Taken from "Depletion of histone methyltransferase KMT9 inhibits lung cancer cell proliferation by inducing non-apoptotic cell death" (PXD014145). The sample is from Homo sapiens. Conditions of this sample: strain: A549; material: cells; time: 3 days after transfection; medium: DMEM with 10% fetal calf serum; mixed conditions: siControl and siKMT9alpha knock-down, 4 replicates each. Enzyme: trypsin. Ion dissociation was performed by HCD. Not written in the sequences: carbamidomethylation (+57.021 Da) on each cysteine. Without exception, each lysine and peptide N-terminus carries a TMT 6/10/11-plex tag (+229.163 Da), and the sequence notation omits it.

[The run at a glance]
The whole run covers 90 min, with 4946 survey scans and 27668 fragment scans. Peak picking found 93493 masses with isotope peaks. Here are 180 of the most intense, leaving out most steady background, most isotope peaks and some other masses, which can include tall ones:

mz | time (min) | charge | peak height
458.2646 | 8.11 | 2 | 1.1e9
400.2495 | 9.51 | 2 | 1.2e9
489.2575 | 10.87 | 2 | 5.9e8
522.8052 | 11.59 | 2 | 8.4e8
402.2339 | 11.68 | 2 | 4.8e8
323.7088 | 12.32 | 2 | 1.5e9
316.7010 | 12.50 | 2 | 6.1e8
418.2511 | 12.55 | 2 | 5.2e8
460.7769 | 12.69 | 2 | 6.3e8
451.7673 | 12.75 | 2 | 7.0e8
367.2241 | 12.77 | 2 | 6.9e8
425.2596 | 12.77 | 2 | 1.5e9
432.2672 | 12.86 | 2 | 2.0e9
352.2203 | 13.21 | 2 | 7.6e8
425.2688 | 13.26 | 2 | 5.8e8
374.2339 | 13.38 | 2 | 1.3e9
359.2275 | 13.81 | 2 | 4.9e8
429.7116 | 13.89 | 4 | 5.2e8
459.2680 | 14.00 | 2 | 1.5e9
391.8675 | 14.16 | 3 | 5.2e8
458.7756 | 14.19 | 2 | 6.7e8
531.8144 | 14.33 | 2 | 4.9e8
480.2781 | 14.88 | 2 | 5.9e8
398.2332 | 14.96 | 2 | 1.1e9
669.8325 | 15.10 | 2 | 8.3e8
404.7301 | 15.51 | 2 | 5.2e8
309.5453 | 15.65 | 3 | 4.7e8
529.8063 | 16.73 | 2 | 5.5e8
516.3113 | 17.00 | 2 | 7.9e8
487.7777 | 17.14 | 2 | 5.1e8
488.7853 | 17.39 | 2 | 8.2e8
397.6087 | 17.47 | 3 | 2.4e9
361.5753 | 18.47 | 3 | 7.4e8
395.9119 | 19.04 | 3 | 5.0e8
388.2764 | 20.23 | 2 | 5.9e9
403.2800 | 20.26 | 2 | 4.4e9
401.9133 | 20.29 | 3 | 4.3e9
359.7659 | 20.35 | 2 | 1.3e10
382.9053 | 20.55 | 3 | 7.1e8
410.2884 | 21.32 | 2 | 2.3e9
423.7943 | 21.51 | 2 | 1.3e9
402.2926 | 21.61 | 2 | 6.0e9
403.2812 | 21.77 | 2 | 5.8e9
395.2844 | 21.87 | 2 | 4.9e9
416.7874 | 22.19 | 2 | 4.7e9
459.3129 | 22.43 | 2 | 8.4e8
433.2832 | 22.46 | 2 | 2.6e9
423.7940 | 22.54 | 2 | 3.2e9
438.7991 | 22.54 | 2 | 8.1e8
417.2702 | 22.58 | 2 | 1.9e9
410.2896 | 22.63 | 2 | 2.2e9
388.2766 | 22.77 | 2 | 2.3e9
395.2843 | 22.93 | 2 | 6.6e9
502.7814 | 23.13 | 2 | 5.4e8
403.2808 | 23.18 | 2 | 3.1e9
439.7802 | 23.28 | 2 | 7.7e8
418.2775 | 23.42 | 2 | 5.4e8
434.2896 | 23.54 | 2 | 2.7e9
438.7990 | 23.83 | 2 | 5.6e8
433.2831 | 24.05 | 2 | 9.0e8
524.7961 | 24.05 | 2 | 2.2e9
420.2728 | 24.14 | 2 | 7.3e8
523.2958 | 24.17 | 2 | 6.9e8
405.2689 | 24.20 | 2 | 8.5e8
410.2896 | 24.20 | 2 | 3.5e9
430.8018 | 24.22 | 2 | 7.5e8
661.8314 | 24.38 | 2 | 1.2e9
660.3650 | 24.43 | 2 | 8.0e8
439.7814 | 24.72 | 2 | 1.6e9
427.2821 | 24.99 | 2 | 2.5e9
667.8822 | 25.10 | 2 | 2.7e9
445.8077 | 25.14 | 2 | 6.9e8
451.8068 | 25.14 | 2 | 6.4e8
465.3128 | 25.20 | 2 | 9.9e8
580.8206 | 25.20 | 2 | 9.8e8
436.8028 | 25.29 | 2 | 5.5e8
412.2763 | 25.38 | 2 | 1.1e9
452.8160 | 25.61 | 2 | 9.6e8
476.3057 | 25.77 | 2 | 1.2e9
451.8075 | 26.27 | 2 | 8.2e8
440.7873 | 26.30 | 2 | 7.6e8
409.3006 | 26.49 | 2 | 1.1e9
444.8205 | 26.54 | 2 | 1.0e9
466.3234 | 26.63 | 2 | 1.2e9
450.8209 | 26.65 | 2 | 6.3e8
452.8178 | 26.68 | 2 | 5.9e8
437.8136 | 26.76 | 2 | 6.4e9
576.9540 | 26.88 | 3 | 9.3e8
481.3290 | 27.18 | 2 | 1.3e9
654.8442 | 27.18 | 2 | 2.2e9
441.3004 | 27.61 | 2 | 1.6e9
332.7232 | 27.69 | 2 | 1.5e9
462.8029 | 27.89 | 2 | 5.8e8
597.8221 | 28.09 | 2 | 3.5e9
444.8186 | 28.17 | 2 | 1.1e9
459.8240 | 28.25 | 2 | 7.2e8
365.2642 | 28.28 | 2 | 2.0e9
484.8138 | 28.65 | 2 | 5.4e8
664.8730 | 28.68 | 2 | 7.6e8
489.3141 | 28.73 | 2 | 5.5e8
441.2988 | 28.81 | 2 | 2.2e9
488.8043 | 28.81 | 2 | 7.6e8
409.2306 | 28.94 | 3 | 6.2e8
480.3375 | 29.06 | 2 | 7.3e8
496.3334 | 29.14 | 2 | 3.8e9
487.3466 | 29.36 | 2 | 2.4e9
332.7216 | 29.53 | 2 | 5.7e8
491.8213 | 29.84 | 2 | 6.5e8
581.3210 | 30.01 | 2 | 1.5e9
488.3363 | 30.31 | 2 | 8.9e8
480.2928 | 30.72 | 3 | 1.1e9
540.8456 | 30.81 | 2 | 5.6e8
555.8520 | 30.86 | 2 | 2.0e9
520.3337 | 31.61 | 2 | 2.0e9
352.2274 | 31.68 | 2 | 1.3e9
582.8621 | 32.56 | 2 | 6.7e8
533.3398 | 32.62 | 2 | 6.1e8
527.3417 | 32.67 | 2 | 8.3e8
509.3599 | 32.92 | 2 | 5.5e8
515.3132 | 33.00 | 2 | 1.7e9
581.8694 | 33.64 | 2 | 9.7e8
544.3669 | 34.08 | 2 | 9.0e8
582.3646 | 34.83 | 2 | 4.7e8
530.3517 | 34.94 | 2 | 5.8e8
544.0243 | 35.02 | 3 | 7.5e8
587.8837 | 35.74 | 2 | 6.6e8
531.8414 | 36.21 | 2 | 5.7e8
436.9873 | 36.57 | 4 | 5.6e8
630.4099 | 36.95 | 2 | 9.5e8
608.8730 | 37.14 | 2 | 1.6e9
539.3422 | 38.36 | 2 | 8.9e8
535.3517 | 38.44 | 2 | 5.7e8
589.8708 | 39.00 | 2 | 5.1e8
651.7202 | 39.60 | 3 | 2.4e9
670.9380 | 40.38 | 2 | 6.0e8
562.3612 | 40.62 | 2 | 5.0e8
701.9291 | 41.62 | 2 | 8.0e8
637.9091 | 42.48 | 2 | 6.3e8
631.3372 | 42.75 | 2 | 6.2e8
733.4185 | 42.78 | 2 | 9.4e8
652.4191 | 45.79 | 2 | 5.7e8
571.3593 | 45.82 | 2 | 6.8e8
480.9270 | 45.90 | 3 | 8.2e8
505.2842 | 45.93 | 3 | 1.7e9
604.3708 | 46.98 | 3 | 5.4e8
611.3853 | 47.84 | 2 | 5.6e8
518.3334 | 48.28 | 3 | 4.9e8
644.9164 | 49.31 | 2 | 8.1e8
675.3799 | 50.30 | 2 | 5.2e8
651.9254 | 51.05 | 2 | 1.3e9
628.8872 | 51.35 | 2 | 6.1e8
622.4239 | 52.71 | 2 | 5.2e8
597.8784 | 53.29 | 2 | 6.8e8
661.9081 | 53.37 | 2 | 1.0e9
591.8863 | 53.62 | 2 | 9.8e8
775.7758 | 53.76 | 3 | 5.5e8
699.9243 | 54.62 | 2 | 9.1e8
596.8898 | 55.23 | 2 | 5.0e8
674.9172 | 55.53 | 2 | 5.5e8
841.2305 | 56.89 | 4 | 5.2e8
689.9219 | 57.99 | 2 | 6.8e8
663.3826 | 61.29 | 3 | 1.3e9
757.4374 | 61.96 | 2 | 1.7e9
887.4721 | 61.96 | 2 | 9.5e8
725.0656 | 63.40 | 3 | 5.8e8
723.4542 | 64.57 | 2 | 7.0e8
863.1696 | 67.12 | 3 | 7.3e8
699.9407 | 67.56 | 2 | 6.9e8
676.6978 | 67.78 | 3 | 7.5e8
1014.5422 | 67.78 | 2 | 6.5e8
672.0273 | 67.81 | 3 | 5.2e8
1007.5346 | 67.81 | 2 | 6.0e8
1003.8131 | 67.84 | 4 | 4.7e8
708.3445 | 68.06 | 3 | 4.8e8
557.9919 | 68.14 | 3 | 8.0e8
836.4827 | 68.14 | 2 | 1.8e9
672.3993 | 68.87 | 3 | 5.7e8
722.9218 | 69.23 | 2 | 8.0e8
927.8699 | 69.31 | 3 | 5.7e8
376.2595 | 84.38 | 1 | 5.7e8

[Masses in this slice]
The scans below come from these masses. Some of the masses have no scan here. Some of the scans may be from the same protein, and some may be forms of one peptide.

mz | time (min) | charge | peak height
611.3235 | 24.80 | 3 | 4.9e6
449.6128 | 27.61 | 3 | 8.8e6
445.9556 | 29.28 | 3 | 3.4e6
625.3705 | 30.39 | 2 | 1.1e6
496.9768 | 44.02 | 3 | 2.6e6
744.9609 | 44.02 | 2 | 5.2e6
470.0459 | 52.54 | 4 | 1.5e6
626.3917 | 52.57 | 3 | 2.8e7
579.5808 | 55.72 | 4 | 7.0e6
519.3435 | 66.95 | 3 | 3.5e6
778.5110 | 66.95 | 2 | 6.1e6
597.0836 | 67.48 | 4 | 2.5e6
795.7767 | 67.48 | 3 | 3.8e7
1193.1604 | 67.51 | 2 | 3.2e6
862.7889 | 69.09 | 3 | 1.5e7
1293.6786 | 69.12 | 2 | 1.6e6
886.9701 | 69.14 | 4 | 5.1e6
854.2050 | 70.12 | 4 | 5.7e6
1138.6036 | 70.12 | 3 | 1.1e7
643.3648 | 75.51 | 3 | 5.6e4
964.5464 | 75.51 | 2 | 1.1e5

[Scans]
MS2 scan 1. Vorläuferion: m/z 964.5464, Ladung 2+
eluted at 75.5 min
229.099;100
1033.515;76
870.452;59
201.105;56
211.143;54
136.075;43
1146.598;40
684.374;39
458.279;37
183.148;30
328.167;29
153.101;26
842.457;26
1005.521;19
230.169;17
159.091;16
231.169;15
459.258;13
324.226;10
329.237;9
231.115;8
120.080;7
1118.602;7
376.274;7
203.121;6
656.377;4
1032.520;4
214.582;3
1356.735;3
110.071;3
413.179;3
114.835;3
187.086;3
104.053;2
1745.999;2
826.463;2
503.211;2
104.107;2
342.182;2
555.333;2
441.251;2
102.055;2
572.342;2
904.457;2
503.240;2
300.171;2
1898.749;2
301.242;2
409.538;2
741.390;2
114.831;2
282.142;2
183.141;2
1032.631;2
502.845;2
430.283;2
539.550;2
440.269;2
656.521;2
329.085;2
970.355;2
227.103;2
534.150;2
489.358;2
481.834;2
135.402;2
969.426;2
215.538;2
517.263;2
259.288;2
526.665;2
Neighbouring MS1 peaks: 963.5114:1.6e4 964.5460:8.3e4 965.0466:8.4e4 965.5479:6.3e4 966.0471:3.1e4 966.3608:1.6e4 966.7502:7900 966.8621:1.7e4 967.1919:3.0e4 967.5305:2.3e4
Best hit: VEPEWYIPIIPMVL (very high)
Source protein: DNA topoisomerase 2-alpha (TOP2A, P11388) (or a close relative)
Explained peaks:
mz,ion
231.169,y2 +VL
459.258,y4 +PM
572.342,y5 +I
329.237,b1 +V
458.279,b2 +E
555.333,b3 +P
684.374,b4 +E
870.452,b5 +W
1033.515,b6 +Y
1146.598,b7 +I
1356.735,b9 +PI
441.251,y4-H2O
440.269,b2-H2O
301.242,a1
430.283,a2
656.377,a4
842.457,a5
1005.521,a6
1118.602,a7
183.148,int. IP-CO
201.105,int. PM-CO
203.121,int. MV-CO
211.143,int. IP
227.103,int. EP
229.099,int. PM
231.115,int. MV
324.226,int. IPI
328.167,int. PMV
342.182,int. IPM
413.179,int. PEW
102.055,E immonium
104.053,M immonium
136.075,Y immonium
159.091,W immonium
230.169,cleaved tag

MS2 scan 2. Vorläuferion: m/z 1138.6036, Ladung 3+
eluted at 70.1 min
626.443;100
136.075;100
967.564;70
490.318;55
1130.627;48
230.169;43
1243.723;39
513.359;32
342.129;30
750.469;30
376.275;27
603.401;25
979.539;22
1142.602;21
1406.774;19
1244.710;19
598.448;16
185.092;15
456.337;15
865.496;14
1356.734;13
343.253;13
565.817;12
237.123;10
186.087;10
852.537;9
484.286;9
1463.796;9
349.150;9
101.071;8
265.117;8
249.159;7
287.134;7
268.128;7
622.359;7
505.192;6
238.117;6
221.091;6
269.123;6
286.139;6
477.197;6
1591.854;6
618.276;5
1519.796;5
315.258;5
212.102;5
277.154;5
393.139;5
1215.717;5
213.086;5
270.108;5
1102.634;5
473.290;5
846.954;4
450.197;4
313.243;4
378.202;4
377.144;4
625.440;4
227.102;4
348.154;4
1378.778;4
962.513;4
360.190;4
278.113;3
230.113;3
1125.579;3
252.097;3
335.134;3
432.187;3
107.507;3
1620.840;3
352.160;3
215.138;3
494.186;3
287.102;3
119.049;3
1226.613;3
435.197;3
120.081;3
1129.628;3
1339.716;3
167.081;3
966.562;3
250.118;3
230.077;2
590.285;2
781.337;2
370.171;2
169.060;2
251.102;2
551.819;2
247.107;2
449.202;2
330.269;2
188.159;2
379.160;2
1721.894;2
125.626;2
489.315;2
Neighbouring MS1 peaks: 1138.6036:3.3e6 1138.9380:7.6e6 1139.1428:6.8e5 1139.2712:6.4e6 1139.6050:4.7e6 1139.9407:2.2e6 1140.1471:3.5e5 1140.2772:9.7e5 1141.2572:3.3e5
Best hit: LLGLPEDYLYGQTTTYLTYNDFINK (very high)
Source protein: DNA topoisomerase 2-alpha (TOP2A, P11388)
Explained peaks:
mz,ion
376.275,y1 +K
490.318,y2 +N
603.401,y3 +I
750.469,y4 +F
865.496,y5 +D
979.539,y6 +N
1142.602,y7 +Y
1356.734,y9 +LT
1519.796,y10 +Y
1620.840,y11 +T
1721.894,y12 +T
343.253,b1 +L
456.337,b2 +L
513.359,b3 +G
626.443,b4 +L
852.537,b6 +PE
967.564,b7 +D
1130.627,b8 +Y
1243.723,b9 +L
1406.774,b10 +Y
1463.796,b11 +G
1591.854,b12 +Q
473.290,y2-NH3
962.513,y6-NH3
1125.579,y7-NH3
1226.613,y8-NH3
1339.716,y9-NH3
315.258,a1
598.448,a4
1102.634,a8
1215.717,a9
1378.778,a10
186.087,int. GQ
212.102,int. QT-H2O
215.138,int. LT
221.091,int. YG
227.102,int. PE
230.077,int. ND
230.113,int. QT
237.123,int. TY-CO
247.107,int. TY-H2O
249.159,int. YL-CO
250.118,int. YN-CO
265.117,int. TY
269.123,int. GQT-H2O
277.154,int. YL
278.113,int. YN
287.134,int. GQT
342.129,int. PED
349.150,int. YGQ
360.190,int. TYL-H2O
377.144,int. NDF
378.202,int. TYL
379.160,int. TYN
393.139,int. YND
450.197,int. YGQT
494.186,int. TYND
505.192,int. PEDY
618.276,int. PEDYL
781.337,int. PEDYLY
101.071,Q immonium
120.081,F immonium
136.075,Y immonium
230.169,cleaved tag

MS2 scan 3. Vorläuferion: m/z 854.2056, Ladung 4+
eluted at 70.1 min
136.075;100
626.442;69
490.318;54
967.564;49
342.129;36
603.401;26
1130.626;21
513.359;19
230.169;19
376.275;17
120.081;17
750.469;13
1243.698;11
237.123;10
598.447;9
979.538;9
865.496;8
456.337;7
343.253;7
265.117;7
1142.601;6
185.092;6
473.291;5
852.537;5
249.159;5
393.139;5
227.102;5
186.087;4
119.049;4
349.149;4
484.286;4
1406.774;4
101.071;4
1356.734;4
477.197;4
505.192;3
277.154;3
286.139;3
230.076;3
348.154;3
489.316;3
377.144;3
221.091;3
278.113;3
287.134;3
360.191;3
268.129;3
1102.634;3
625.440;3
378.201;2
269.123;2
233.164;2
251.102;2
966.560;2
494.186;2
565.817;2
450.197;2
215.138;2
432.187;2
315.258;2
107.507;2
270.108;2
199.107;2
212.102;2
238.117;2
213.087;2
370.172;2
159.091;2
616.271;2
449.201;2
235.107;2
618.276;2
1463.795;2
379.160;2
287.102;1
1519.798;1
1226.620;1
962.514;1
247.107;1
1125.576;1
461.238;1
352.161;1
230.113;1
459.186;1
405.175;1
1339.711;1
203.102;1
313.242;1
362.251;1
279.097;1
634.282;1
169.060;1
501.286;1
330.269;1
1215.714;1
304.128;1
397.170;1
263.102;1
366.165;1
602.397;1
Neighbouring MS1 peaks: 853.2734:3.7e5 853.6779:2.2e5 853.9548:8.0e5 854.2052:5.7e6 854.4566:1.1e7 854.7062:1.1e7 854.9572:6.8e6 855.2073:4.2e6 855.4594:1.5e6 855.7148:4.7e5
The same neutral mass as scan 2, in a different charge state and at about the same time. The peaks in common include scan 2's y2, y3, y4, y5, y6, y7, y9 and y10.
Best hit: LLGLPEDYLYGQTTTYLTYNDFINK (very high)
Source protein: DNA topoisomerase 2-alpha (TOP2A, P11388)
Explained peaks:
mz,ion
376.275,y1 +K
490.318,y2 +N
603.401,y3 +I
750.469,y4 +F
865.496,y5 +D
979.538,y6 +N
1142.601,y7 +Y
1356.734,y9 +LT
1519.798,y10 +Y
343.253,b1 +L
456.337,b2 +L
513.359,b3 +G
626.442,b4 +L
852.537,b6 +PE
967.564,b7 +D
1130.626,b8 +Y
1406.774,b10 +LY
1463.795,b11 +G
473.291,y2-NH3
962.514,y6-NH3
1125.576,y7-NH3
1226.620,y8-NH3
1339.711,y9-NH3
315.258,a1
598.447,a4
1102.634,a8
185.092,int. TT-H2O
186.087,int. GQ
199.107,int. PE-CO
203.102,int. TT
212.102,int. QT-H2O
215.138,int. LT
221.091,int. YG
227.102,int. PE
230.076,int. ND
230.113,int. QT
235.107,int. DF-CO
237.123,int. TY-CO
247.107,int. TY-H2O
249.159,int. YL-CO
251.102,int. DY-CO
263.102,int. DF
265.117,int. TY
269.123,int. GQT-H2O
277.154,int. YL
278.113,int. YN
279.097,int. DY
287.134,int. GQT
342.129,int. PED
348.154,int. TTY-H2O
349.149,int. YGQ
360.191,int. TYL-H2O
366.165,int. TTY
377.144,int. NDF
378.201,int. TYL
379.160,int. TYN
393.139,int. YND
450.197,int. YGQT
494.186,int. TYND
505.192,int. PEDY
618.276,int. PEDYL
101.071,Q immonium
120.081,F immonium
136.075,Y immonium
230.169,cleaved tag

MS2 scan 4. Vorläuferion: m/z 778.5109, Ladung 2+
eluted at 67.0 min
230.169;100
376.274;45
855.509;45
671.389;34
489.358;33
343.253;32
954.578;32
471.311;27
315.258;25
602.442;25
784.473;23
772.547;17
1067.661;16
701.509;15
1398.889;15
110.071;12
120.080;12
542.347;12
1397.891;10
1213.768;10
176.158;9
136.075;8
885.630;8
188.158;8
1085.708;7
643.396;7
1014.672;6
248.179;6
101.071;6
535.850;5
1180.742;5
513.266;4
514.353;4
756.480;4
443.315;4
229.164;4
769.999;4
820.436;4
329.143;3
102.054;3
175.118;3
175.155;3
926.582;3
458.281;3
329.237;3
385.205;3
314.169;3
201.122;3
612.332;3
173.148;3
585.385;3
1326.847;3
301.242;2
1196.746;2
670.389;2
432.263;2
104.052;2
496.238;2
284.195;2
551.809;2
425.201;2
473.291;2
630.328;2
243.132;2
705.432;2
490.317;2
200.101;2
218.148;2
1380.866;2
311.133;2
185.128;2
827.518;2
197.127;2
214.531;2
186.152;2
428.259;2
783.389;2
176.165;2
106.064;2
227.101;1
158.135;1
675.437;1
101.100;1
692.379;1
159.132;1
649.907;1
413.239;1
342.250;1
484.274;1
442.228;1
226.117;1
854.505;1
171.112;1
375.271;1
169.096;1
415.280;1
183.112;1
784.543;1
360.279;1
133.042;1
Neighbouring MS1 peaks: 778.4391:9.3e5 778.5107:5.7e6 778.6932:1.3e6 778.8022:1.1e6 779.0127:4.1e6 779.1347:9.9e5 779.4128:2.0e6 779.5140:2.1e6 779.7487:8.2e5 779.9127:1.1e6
Best hit: IQAELAVILK (very high)
Source protein: Nuclear mitotic apparatus protein 1 (NUMA1, Q14980)
Explained peaks:
mz,ion
376.274,y1 +K
489.358,y2 +L
602.442,y3 +I
701.509,y4 +V
772.547,y5 +A
885.630,y6 +L
443.315,y6++
1014.672,y7 +E
1085.708,y8 +A
1213.768,y9 +Q
343.253,b1 +I
471.311,b2 +Q
542.347,b3 +A
671.389,b4 +E
784.473,b5 +L
855.509,b6 +A
954.578,b7 +V
1067.661,b8 +I
1180.742,b9 +L
1196.746,y9-NH3
315.258,a1
514.353,a3
643.396,a4
756.480,a5
827.518,a6
926.582,a7
769.999,p-NH3++
171.112,int. AV
185.128,int. LA
200.101,int. QA
243.132,int. EL
284.195,int. LAV
311.133,int. QAE-H2O
314.169,int. AEL
329.143,int. QAE
385.205,int. AELA
413.239,int. ELAV
442.228,int. QAEL
101.071,Q immonium
102.054,E immonium
230.169,cleaved tag

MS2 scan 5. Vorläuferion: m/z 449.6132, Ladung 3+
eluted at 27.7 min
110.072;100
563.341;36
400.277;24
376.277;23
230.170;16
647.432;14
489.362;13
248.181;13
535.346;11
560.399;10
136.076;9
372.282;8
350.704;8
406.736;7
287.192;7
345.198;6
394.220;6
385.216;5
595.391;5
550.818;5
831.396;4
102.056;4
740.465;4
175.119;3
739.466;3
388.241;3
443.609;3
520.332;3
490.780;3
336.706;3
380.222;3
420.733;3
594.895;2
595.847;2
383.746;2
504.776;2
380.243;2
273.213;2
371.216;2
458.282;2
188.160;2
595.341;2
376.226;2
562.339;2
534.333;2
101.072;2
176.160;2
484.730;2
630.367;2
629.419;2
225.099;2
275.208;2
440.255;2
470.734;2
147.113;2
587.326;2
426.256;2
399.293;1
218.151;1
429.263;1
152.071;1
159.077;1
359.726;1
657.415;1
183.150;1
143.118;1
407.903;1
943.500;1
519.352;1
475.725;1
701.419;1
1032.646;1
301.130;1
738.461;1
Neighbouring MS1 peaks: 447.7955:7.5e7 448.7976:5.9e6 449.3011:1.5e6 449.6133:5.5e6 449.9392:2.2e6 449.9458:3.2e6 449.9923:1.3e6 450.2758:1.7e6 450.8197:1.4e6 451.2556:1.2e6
Best hit: GIYHSALK (very high)
Source protein: Focadhesin (FOCAD, Q5VW36)
Explained peaks:
mz,ion
376.277,y1 +K
489.362,y2 +L
560.399,y3 +A
647.432,y4 +S
287.192,b1 +G
400.277,b2 +I
563.341,b3 +Y
350.704,b4++ +H
394.220,b5++ +S
629.419,y4-H2O
383.746,y5-H2O++
385.216,b5-H2O++
420.733,b6-H2O++
372.282,a2
535.346,a3
443.609,p-H2O+++
159.077,int. SA
225.099,int. HS
301.130,int. YH
110.072,H immonium
136.076,Y immonium
230.170,cleaved tag

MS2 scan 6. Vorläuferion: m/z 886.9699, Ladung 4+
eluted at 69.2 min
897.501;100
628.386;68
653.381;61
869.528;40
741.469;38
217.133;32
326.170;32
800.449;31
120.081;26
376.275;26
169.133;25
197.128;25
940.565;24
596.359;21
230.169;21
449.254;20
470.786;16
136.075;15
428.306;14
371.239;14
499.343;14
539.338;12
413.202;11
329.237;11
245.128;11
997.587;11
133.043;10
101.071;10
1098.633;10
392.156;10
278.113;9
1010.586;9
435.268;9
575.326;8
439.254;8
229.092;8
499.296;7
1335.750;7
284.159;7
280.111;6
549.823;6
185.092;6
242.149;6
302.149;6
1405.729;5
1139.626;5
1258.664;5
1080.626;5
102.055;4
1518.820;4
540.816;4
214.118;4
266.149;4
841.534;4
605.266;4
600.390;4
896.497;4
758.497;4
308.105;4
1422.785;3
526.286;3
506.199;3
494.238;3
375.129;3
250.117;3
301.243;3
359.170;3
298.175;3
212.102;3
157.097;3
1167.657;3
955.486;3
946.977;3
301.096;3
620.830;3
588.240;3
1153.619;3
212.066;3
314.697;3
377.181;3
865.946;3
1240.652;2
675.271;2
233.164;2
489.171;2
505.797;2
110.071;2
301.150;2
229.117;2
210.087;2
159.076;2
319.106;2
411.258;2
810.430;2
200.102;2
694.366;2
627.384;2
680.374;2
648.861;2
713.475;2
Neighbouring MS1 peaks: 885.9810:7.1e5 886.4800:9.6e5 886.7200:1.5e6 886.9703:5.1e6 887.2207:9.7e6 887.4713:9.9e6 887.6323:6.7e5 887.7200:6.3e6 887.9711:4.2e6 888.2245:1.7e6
Best hit: VVAELQAGTCFINNYNVSPVELPFGGYK (very high)
Source protein: 4-trimethylaminobutyraldehyde dehydrogenase (ALDH9A1, P49189)
Explained peaks:
mz,ion
376.275,y1 +K
539.338,y2 +Y
596.359,y3 +G
653.381,y4 +G
800.449,y5 +F
897.501,y6 +P
449.254,y6++
1010.586,y7 +L
505.797,y7++
1139.626,y8 +E
1335.750,y10 +PV
1422.785,y11 +S
329.237,b1 +V
428.306,b2 +V
499.343,b3 +A
628.386,b4 +E
741.469,b5 +L
869.528,b6 +Q
940.565,b7 +A
997.587,b8 +G
1098.633,b9 +T
1258.664,b10 +C
1405.729,b11 +F
1518.820,b12 +I
1080.626,b9-H2O
1240.652,b10-H2O
301.243,a1
600.390,a4
713.475,a5
841.534,a6
157.097,int. SP-CO
159.076,int. GT
169.133,int. PV-CO
185.092,int. SP
197.128,int. PV
200.102,int. QA
214.118,int. NV
217.133,int. PF-CO
229.092,int. NN
229.117,int. VE
242.149,int. LQ
245.128,int. PF
250.117,int. NY-CO
266.149,int. VSP-H2O
278.113,int. NY
280.111,int. CF-CO
284.159,int. VSP
301.096,int. GTC-H2O
301.150,int. NVS
302.149,int. PFG
308.105,int. CF
319.106,int. GTC
326.170,int. PVE
359.170,int. PFGG
377.181,int. YNV
392.156,int. NNY
413.202,int. SPVE
439.254,int. PVEL
506.199,int. NNYN
101.071,Q immonium
102.055,E immonium
120.081,F immonium
133.043,C(cam) immonium
136.075,Y immonium
230.169,cleaved tag

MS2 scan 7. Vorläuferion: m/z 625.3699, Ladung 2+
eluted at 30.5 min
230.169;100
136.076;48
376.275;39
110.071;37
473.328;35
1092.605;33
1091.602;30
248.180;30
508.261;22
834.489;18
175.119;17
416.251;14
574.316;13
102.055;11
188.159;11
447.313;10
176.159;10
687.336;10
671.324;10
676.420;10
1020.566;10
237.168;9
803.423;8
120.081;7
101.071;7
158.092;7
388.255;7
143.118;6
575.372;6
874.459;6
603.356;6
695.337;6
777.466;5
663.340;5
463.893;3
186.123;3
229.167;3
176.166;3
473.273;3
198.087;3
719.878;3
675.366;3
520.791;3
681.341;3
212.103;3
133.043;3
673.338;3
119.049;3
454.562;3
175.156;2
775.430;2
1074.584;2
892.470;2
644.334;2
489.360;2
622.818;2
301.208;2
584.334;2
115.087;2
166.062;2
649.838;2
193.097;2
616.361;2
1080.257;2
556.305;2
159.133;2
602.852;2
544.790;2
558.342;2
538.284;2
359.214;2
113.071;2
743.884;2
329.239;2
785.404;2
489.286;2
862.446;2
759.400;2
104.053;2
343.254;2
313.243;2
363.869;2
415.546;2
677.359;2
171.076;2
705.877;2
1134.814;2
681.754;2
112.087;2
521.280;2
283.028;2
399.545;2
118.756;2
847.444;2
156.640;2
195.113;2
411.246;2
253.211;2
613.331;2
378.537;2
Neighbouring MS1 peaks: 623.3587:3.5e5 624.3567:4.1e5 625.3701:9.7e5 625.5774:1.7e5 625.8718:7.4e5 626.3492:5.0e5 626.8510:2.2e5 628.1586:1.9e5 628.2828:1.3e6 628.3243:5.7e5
Best hit: WGTTQAK (very high)
Source protein: Disco-interacting protein 2 homolog B (DIP2B, Q9P265)
Explained peaks:
mz,ion
376.275,y1 +K
447.313,y2 +A
575.372,y3 +Q
676.420,y4 +T
777.466,y5 +T
834.489,y6 +G
416.251,b1 +W
473.273,b2 +G
574.316,b3 +T
675.366,b4 +T
803.423,b5 +Q
874.459,b6 +A
558.342,y3-NH3
556.305,b3-H2O
388.255,a1
775.430,a5
616.361,p-H2O++
101.071,Q immonium
230.169,cleaved tag

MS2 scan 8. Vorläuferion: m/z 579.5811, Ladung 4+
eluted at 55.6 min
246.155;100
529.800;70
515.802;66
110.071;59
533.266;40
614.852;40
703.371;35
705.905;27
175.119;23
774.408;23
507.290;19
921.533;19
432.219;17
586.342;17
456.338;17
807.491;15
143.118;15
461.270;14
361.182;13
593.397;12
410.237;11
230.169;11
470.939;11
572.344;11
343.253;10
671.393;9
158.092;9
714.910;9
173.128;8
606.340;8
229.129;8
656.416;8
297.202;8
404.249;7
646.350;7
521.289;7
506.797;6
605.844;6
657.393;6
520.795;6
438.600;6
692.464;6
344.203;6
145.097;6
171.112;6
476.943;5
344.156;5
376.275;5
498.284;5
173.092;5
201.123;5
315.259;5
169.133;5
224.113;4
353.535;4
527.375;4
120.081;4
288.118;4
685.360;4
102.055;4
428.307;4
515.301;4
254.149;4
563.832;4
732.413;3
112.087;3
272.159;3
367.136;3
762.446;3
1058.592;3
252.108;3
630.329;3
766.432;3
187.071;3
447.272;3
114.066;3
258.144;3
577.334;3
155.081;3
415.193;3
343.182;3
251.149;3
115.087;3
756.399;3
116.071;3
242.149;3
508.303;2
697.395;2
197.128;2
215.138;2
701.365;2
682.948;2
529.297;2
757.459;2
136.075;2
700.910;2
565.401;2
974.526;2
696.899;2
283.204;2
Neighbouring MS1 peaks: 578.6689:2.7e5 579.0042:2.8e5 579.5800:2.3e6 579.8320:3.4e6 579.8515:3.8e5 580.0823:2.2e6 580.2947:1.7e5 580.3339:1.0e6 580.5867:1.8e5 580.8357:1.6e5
Best hit: ILHVDNHIGISIAGLTADAR (very high)
Source protein: Proteasome subunit alpha type-1 (PSMA1, P25786)
Explained peaks:
mz,ion
175.119,y1 +R
246.155,y2 +A
361.182,y3 +D
432.219,y4 +A
533.266,y5 +T
646.350,y6 +L
703.371,y7 +G
774.408,y8 +A
974.526,y10 +SI
343.253,b1 +I
456.338,b2 +L
593.397,b3 +H
297.202,b3++
692.464,b4 +V
807.491,b5 +D
404.249,b5++
921.533,b6 +N
461.270,b6++
1058.592,b7 +H
529.800,b7++
353.535,b7+++
586.342,b8++ +I
614.852,b9++ +G
410.237,b9+++
671.393,b10++ +I
714.910,b11++ +S
476.943,b11+++
158.092,y1-NH3
229.129,y2-NH3
344.156,y3-NH3
415.193,y4-NH3
685.360,y7-H2O
343.182,y7-H2O++
756.399,y8-H2O
520.795,b7-H2O++
521.289,b7-NH3++
577.334,b8-H2O++
605.844,b9-H2O++
606.340,b9-NH3++
705.905,b11-H2O++
762.446,b12-H2O++
315.259,a1
565.401,a3
143.118,int. IG-CO
145.097,int. TA-CO
155.081,int. TA-H2O
171.112,int. IG
173.092,int. TA
173.128,int. IS-CO
187.071,int. AD
197.128,int. LT-H2O
201.123,int. IS
215.138,int. LT
224.113,int. NH-CO
242.149,int. IAG
251.149,int. LH
252.108,int. NH
254.149,int. SIA-H2O
258.144,int. GIS
272.159,int. SIA
288.118,int. TAD
367.136,int. DNH
110.071,H immonium
112.087,R-NH3 immonium
230.169,cleaved tag

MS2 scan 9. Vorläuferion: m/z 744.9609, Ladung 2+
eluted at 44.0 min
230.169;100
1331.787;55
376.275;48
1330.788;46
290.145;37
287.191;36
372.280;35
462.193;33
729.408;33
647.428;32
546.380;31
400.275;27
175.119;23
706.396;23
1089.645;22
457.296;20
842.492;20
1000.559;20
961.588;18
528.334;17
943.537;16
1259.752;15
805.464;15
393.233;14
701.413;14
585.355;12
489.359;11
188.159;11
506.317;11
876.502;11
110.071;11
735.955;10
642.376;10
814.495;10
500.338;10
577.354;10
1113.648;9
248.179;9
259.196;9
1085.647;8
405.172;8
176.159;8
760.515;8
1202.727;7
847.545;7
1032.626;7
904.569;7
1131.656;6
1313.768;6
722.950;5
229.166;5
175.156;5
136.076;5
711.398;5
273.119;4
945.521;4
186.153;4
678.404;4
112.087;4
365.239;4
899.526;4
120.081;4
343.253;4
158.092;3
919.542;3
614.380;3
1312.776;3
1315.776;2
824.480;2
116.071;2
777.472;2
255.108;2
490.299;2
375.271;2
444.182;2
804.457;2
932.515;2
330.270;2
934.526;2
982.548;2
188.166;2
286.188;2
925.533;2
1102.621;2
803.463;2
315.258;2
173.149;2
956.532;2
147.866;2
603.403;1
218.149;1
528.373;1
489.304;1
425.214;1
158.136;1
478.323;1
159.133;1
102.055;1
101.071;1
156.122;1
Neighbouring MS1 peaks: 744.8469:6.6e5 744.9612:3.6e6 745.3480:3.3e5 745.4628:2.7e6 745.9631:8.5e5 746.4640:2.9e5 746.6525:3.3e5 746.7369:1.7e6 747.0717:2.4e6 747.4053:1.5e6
Best hit: GIGAGGSITGLK (very high)
Source protein: DNA damage-binding protein 2 (DDB2, Q92466)
Explained peaks:
mz,ion
376.275,y1 +K
489.359,y2 +L
546.380,y3 +G
647.428,y4 +T
760.515,y5 +I
847.545,y6 +S
904.569,y7 +G
961.588,y8 +G
1032.626,y9 +A
1089.645,y10 +G
1202.727,y11 +I
287.191,b1 +G
400.275,b2 +I
457.296,b3 +G
528.334,b4 +A
585.355,b5 +G
642.376,b6 +G
729.408,b7 +S
842.492,b8 +I
943.537,b9 +T
1000.559,b10 +G
1113.648,b11 +L
528.373,y3-H2O
711.398,b7-H2O
824.480,b8-H2O
925.533,b9-H2O
982.548,b10-H2O
259.196,a1
372.280,a2
500.338,a4
614.380,a6
701.413,a7
814.495,a8
1085.647,a11
735.955,p-H2O++
273.119,int. AGGS
230.169,cleaved tag

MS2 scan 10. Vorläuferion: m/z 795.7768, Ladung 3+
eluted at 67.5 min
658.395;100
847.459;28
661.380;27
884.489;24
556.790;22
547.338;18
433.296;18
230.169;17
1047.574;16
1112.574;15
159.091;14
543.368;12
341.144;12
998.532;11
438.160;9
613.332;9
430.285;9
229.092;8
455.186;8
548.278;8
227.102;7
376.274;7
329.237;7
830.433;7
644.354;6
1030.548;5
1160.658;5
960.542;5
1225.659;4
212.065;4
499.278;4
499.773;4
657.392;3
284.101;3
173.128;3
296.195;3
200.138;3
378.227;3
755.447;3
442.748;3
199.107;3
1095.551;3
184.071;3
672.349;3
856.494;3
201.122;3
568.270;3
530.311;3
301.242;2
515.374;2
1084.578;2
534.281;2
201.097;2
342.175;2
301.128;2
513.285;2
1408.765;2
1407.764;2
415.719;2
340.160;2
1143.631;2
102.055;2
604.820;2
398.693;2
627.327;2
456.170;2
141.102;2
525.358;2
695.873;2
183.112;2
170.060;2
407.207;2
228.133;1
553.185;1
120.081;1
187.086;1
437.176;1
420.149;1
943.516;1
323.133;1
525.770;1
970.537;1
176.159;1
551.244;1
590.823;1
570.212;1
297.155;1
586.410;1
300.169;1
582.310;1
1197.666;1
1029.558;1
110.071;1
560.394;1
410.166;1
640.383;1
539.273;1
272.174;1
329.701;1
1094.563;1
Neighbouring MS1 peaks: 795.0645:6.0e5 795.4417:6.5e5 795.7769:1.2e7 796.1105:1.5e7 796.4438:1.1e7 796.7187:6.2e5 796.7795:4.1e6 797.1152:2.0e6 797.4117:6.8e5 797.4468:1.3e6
Best hit: VTIDPENNLISIWNNGK (very high)
Source protein: DNA topoisomerase 2-alpha (TOP2A, P11388)
Explained peaks:
mz,ion
376.274,y1 +K
433.296,y2 +G
547.338,y3 +N
661.380,y4 +N
847.459,y5 +W
960.542,y6 +I
1047.574,y7 +S
1160.658,y8 +I
329.237,b1 +V
430.285,b2 +T
543.368,b3 +I
658.395,b4 +D
755.447,b5 +P
884.489,b6 +E
998.532,b7 +N
1112.574,b8 +N
1225.659,b9 +L
530.311,y3-NH3
644.354,y4-NH3
830.433,y5-NH3
415.719,y5-NH3++
943.516,y6-NH3
1029.558,y7-H2O
1030.548,y7-NH3
1143.631,y8-NH3
525.358,b3-H2O
640.383,b4-H2O
1094.563,b8-H2O
1095.551,b8-NH3
1407.764,b11-H2O
301.242,a1
515.374,a3
856.494,a6
970.537,a7
1084.578,a8
1197.666,a9
173.128,int. IS-CO
183.112,int. IS-H2O
199.107,int. PE-CO
200.138,int. NL-CO
201.097,int. NN-CO
201.122,int. IS
227.102,int. PE
228.133,int. NL
229.092,int. NN
272.174,int. IW-CO
300.169,int. IW
301.128,int. WN
323.133,int. PEN-H2O
341.144,int. PEN
342.175,int. NNL
455.186,int. PENN
456.170,int. DPEN
568.270,int. PENNL
102.055,E immonium
159.091,W immonium
230.169,cleaved tag
1408.765,b11-H2O 13C

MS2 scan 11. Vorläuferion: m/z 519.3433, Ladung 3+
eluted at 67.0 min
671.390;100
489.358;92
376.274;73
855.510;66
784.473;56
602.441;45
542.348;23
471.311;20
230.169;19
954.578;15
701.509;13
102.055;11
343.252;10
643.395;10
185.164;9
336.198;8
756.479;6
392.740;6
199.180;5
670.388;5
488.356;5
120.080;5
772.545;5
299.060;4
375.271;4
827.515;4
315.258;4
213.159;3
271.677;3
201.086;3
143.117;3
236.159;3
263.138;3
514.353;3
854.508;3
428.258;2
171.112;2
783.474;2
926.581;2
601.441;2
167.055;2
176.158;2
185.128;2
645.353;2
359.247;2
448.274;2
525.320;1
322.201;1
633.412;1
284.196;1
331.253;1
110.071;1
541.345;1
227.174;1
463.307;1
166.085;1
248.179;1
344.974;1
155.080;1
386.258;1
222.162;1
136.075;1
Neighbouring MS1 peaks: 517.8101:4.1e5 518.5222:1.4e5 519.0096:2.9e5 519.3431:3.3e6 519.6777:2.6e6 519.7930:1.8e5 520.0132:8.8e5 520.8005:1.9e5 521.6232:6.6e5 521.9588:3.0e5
Same neutral mass as scan 4, at another charge and at about the same time. The peaks in common include scan 4's b5, b6, b7, y1, y2, y3, y4 and y5.
Best hit: IQAELAVILK (very high)
Source protein: Nuclear mitotic apparatus protein 1 (NUMA1, Q14980)
Explained peaks:
mz,ion
376.274,y1 +K
489.358,y2 +L
602.441,y3 +I
701.509,y4 +V
772.545,y5 +A
343.252,b1 +I
471.311,b2 +Q
542.348,b3 +A
671.390,b4 +E
784.473,b5 +L
855.510,b6 +A
954.578,b7 +V
359.247,y1-NH3
525.320,b3-NH3
315.258,a1
514.353,a3
643.395,a4
756.479,a5
827.515,a6
926.581,a7
143.117,int. AV-CO
171.112,int. AV
185.128,int. LA
185.164,int. VI-CO
199.180,int. IL-CO
201.086,int. AE
213.159,int. VI
227.174,int. IL
284.196,int. LAV
102.055,E immonium
230.169,cleaved tag

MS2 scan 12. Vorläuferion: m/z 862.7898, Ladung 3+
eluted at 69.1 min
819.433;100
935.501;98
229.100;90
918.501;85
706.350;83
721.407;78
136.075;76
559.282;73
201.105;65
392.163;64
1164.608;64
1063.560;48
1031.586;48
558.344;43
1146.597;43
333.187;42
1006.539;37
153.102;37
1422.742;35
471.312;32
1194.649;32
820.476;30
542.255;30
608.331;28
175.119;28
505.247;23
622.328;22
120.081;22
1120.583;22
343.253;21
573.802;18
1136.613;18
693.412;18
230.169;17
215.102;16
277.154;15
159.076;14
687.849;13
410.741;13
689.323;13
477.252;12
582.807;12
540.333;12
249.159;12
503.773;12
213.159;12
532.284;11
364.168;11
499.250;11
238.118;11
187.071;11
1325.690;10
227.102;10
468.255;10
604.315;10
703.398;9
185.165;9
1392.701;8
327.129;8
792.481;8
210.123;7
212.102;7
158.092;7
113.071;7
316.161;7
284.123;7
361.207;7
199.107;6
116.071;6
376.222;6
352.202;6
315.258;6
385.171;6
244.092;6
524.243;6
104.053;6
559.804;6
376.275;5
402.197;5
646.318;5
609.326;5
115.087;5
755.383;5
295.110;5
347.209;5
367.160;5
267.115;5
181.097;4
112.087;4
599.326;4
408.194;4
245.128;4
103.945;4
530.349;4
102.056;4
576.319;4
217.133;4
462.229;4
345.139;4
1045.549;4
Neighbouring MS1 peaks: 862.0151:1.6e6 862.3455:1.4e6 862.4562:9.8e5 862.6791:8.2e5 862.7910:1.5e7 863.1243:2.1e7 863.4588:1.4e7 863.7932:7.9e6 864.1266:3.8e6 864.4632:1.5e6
Best hit: LQSYVDAGTPMYLVIFPEGTR (very high)
Source protein: 1-acyl-sn-glycerol-3-phosphate acyltransferase epsilon (AGPAT5, Q9NUQ2)
Explained peaks:
mz,ion
175.119,y1 +R
333.187,y3 +GT
462.229,y4 +E
559.282,y5 +P
706.350,y6 +F
819.433,y7 +I
918.501,y8 +V
1031.586,y9 +L
1194.649,y10 +Y
1325.690,y11 +M
1422.742,y12 +P
343.253,b1 +L
471.312,b2 +Q
558.344,b3 +S
721.407,b4 +Y
820.476,b5 +V
935.501,b6 +D
1006.539,b7 +A
1063.560,b8 +G
1164.608,b9 +T
1392.701,b11 +PM
158.092,y1-NH3
316.161,y3-NH3
542.255,y5-NH3
689.323,y6-NH3
540.333,b3-H2O
703.398,b4-H2O
1045.549,b8-H2O
1146.597,b9-H2O
315.258,a1
530.349,a3
693.412,a4
792.481,a5
1136.613,a9
159.076,int. GT
181.097,int. TP-H2O
185.165,int. LV-CO
187.071,int. DA
199.107,int. TP
201.105,int. PM-CO
213.159,int. LV
215.102,int. VD
217.133,int. FP-CO
227.102,int. PE
229.100,int. PM
244.092,int. DAG
245.128,int. FP
249.159,int. YL-CO
267.115,int. MY-CO
277.154,int. YL
284.123,int. PEG
295.110,int. MY
345.139,int. DAGT
376.222,int. YLV
385.171,int. PEGT
392.163,int. PMY
408.194,int. MYL
505.247,int. PMYL
604.315,int. PMYLV
102.056,E immonium
104.053,M immonium
112.087,R-NH3 immonium
120.081,F immonium
136.075,Y immonium
230.169,cleaved tag

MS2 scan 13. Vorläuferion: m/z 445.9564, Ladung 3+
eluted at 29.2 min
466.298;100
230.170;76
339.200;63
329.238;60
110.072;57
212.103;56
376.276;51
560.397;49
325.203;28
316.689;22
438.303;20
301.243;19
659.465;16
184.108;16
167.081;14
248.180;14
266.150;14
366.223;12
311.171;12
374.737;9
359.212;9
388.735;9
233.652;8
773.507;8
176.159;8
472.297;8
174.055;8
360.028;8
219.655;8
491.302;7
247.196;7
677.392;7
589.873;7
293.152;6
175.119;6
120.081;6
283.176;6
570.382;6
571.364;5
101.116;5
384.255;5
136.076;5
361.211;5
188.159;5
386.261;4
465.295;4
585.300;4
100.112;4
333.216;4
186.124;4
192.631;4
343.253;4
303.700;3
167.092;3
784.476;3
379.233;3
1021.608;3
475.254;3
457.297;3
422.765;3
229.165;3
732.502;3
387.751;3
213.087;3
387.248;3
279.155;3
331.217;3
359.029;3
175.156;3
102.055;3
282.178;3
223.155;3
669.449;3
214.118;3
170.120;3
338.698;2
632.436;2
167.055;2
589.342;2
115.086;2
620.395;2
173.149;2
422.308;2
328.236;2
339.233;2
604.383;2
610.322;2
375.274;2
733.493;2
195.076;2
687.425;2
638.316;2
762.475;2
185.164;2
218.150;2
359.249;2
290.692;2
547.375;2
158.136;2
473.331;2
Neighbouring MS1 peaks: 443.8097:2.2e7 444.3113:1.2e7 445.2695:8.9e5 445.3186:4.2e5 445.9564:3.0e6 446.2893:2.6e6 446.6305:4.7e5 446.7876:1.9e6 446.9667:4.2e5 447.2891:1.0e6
Best hit: VHPNVLAK (very high)
Source protein: Pseudouridylate synthase RPUSD4, mitochondrial (RPUSD4, Q96CM3)
Explained peaks:
mz,ion
376.276,y1 +K
560.397,y3 +LA
659.465,y4 +V
773.507,y5 +N
329.238,b1 +V
466.298,b2 +H
233.652,b2++
282.178,b3++ +P
677.392,b4 +N
339.200,b4++
388.735,b5++ +V
359.249,y1-NH3
301.243,a1
438.303,a2
184.108,int. PN-CO
186.124,int. NV-CO
212.103,int. PN
214.118,int. NV
311.171,int. PNV
110.072,H immonium
230.170,cleaved tag

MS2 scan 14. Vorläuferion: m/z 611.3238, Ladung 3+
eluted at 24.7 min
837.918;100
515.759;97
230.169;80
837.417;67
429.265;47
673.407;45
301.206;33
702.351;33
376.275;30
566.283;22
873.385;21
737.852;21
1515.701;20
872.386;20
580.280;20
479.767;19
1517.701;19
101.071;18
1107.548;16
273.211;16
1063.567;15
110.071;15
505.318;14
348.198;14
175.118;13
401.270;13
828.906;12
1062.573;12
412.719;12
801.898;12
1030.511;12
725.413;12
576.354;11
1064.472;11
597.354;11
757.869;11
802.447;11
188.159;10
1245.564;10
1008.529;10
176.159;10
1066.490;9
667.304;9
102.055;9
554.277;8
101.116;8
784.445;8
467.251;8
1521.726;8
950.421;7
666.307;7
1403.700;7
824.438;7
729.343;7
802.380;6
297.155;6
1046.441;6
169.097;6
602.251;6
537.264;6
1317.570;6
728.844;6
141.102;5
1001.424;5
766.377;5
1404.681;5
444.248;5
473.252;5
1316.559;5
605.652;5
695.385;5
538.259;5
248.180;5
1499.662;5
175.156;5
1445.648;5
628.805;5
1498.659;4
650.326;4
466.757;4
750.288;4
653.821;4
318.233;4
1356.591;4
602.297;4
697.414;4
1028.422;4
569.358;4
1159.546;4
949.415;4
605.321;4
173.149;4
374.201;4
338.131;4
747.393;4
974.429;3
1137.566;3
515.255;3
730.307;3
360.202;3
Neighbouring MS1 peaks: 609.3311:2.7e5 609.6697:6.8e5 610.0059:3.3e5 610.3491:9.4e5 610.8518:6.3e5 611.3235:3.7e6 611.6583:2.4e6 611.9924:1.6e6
Best hit: unknown

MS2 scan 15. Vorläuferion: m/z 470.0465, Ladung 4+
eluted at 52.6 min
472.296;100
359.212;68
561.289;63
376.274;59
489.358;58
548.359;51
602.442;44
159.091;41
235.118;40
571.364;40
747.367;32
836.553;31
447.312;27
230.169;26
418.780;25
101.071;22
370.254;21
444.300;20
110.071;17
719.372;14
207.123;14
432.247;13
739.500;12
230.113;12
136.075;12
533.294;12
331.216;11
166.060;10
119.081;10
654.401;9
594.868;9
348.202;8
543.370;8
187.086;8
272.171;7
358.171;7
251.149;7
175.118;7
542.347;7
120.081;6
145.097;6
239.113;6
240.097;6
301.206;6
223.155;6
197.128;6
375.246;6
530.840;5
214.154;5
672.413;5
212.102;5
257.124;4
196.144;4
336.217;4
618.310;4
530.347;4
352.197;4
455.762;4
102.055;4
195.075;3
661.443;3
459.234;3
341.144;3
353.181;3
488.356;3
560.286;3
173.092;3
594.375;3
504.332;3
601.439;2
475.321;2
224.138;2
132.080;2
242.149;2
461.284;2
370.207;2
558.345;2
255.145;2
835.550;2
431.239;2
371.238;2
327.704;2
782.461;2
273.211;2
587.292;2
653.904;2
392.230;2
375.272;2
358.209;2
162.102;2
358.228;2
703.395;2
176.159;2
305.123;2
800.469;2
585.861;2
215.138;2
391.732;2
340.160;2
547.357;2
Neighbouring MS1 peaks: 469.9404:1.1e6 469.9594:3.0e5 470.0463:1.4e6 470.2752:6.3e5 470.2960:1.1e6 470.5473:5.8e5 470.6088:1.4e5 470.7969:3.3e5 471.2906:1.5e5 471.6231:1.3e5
Best hit: ELVTQQLPHLLK (very high)
Source protein: Protein S100-A13 (S100A13, Q99584)
Explained peaks:
mz,ion
376.274,y1 +K
489.358,y2 +L
602.442,y3 +L
739.500,y4 +H
370.254,y4++
836.553,y5 +P
418.780,y5++
475.321,y6++ +L
653.904,y9++ +TQQ
359.212,b1 +E
472.296,b2 +L
571.364,b3 +V
672.413,b4 +T
800.469,b5 +Q
530.840,y7-NH3++
594.868,y8-NH3++
654.401,b4-H2O
782.461,b5-H2O
331.216,a1
444.300,a2
543.370,a3
207.123,int. PH-CO
212.102,int. TQ-H2O
214.154,int. QL-CO
223.155,int. HL-CO
230.113,int. TQ
235.118,int. PH
242.149,int. QL
251.149,int. HL
257.124,int. QQ
340.160,int. TQQ-H2O
348.202,int. LPH
358.171,int. TQQ
370.207,int. QQL
461.284,int. LPHL
101.071,Q immonium
102.055,E immonium
110.071,H immonium
230.169,cleaved tag
Probable second peptide in the scan: AMEWITAK [z=3] - b2 432.247, y2 447.312, y3 548.359, b3 561.289, y4 661.443, b4 747.367

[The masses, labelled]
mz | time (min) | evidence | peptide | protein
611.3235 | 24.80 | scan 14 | unlabelled | -
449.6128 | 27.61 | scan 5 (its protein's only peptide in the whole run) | GIYHSALK | FOCAD (rests on one peptide)
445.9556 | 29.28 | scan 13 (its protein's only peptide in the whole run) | VHPNVLAK | RPUSD4 (rests on one peptide)
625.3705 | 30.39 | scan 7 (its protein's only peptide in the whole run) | WGTTQAK | DIP2B (rests on one peptide)
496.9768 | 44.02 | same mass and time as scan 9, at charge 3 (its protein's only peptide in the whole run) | GIGAGGSITGLK | DDB2 (rests on one peptide)
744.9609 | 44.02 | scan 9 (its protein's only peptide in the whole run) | GIGAGGSITGLK | DDB2 (rests on one peptide)
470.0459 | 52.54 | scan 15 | ELVTQQLPHLLK | S100A13
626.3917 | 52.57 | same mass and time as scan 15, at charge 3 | ELVTQQLPHLLK | S100A13
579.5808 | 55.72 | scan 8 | ILHVDNHIGISIAGLTADAR | PSMA1
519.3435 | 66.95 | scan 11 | IQAELAVILK | NUMA1
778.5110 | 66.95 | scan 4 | IQAELAVILK | NUMA1
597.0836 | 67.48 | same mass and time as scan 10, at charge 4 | VTIDPENNLISIWNNGK | TOP2A
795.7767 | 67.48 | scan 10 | VTIDPENNLISIWNNGK | TOP2A
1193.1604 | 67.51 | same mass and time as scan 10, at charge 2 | VTIDPENNLISIWNNGK | TOP2A
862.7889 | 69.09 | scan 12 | LQSYVDAGTPMYLVIFPEGTR | AGPAT5
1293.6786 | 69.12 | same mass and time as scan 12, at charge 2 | LQSYVDAGTPMYLVIFPEGTR | AGPAT5
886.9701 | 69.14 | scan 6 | VVAELQAGTCFINNYNVSPVELPFGGYK | ALDH9A1
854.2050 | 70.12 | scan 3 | LLGLPEDYLYGQTTTYLTYNDFINK | TOP2A
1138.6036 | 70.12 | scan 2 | LLGLPEDYLYGQTTTYLTYNDFINK | TOP2A
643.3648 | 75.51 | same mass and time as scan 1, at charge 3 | VEPEWYIPIIPMVL | TOP2A (or a close relative)
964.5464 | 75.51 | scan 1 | VEPEWYIPIIPMVL | TOP2A (or a close relative)

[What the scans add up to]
- Scans 1, 2, 3 and 10: 3 peptides of DNA topoisomerase 2-alpha (TOP2A, P11388). These scans cover residues 107-123, 677-701 and 836-849 of its 1531 residues. 1 of the peptides could also come from a close relative.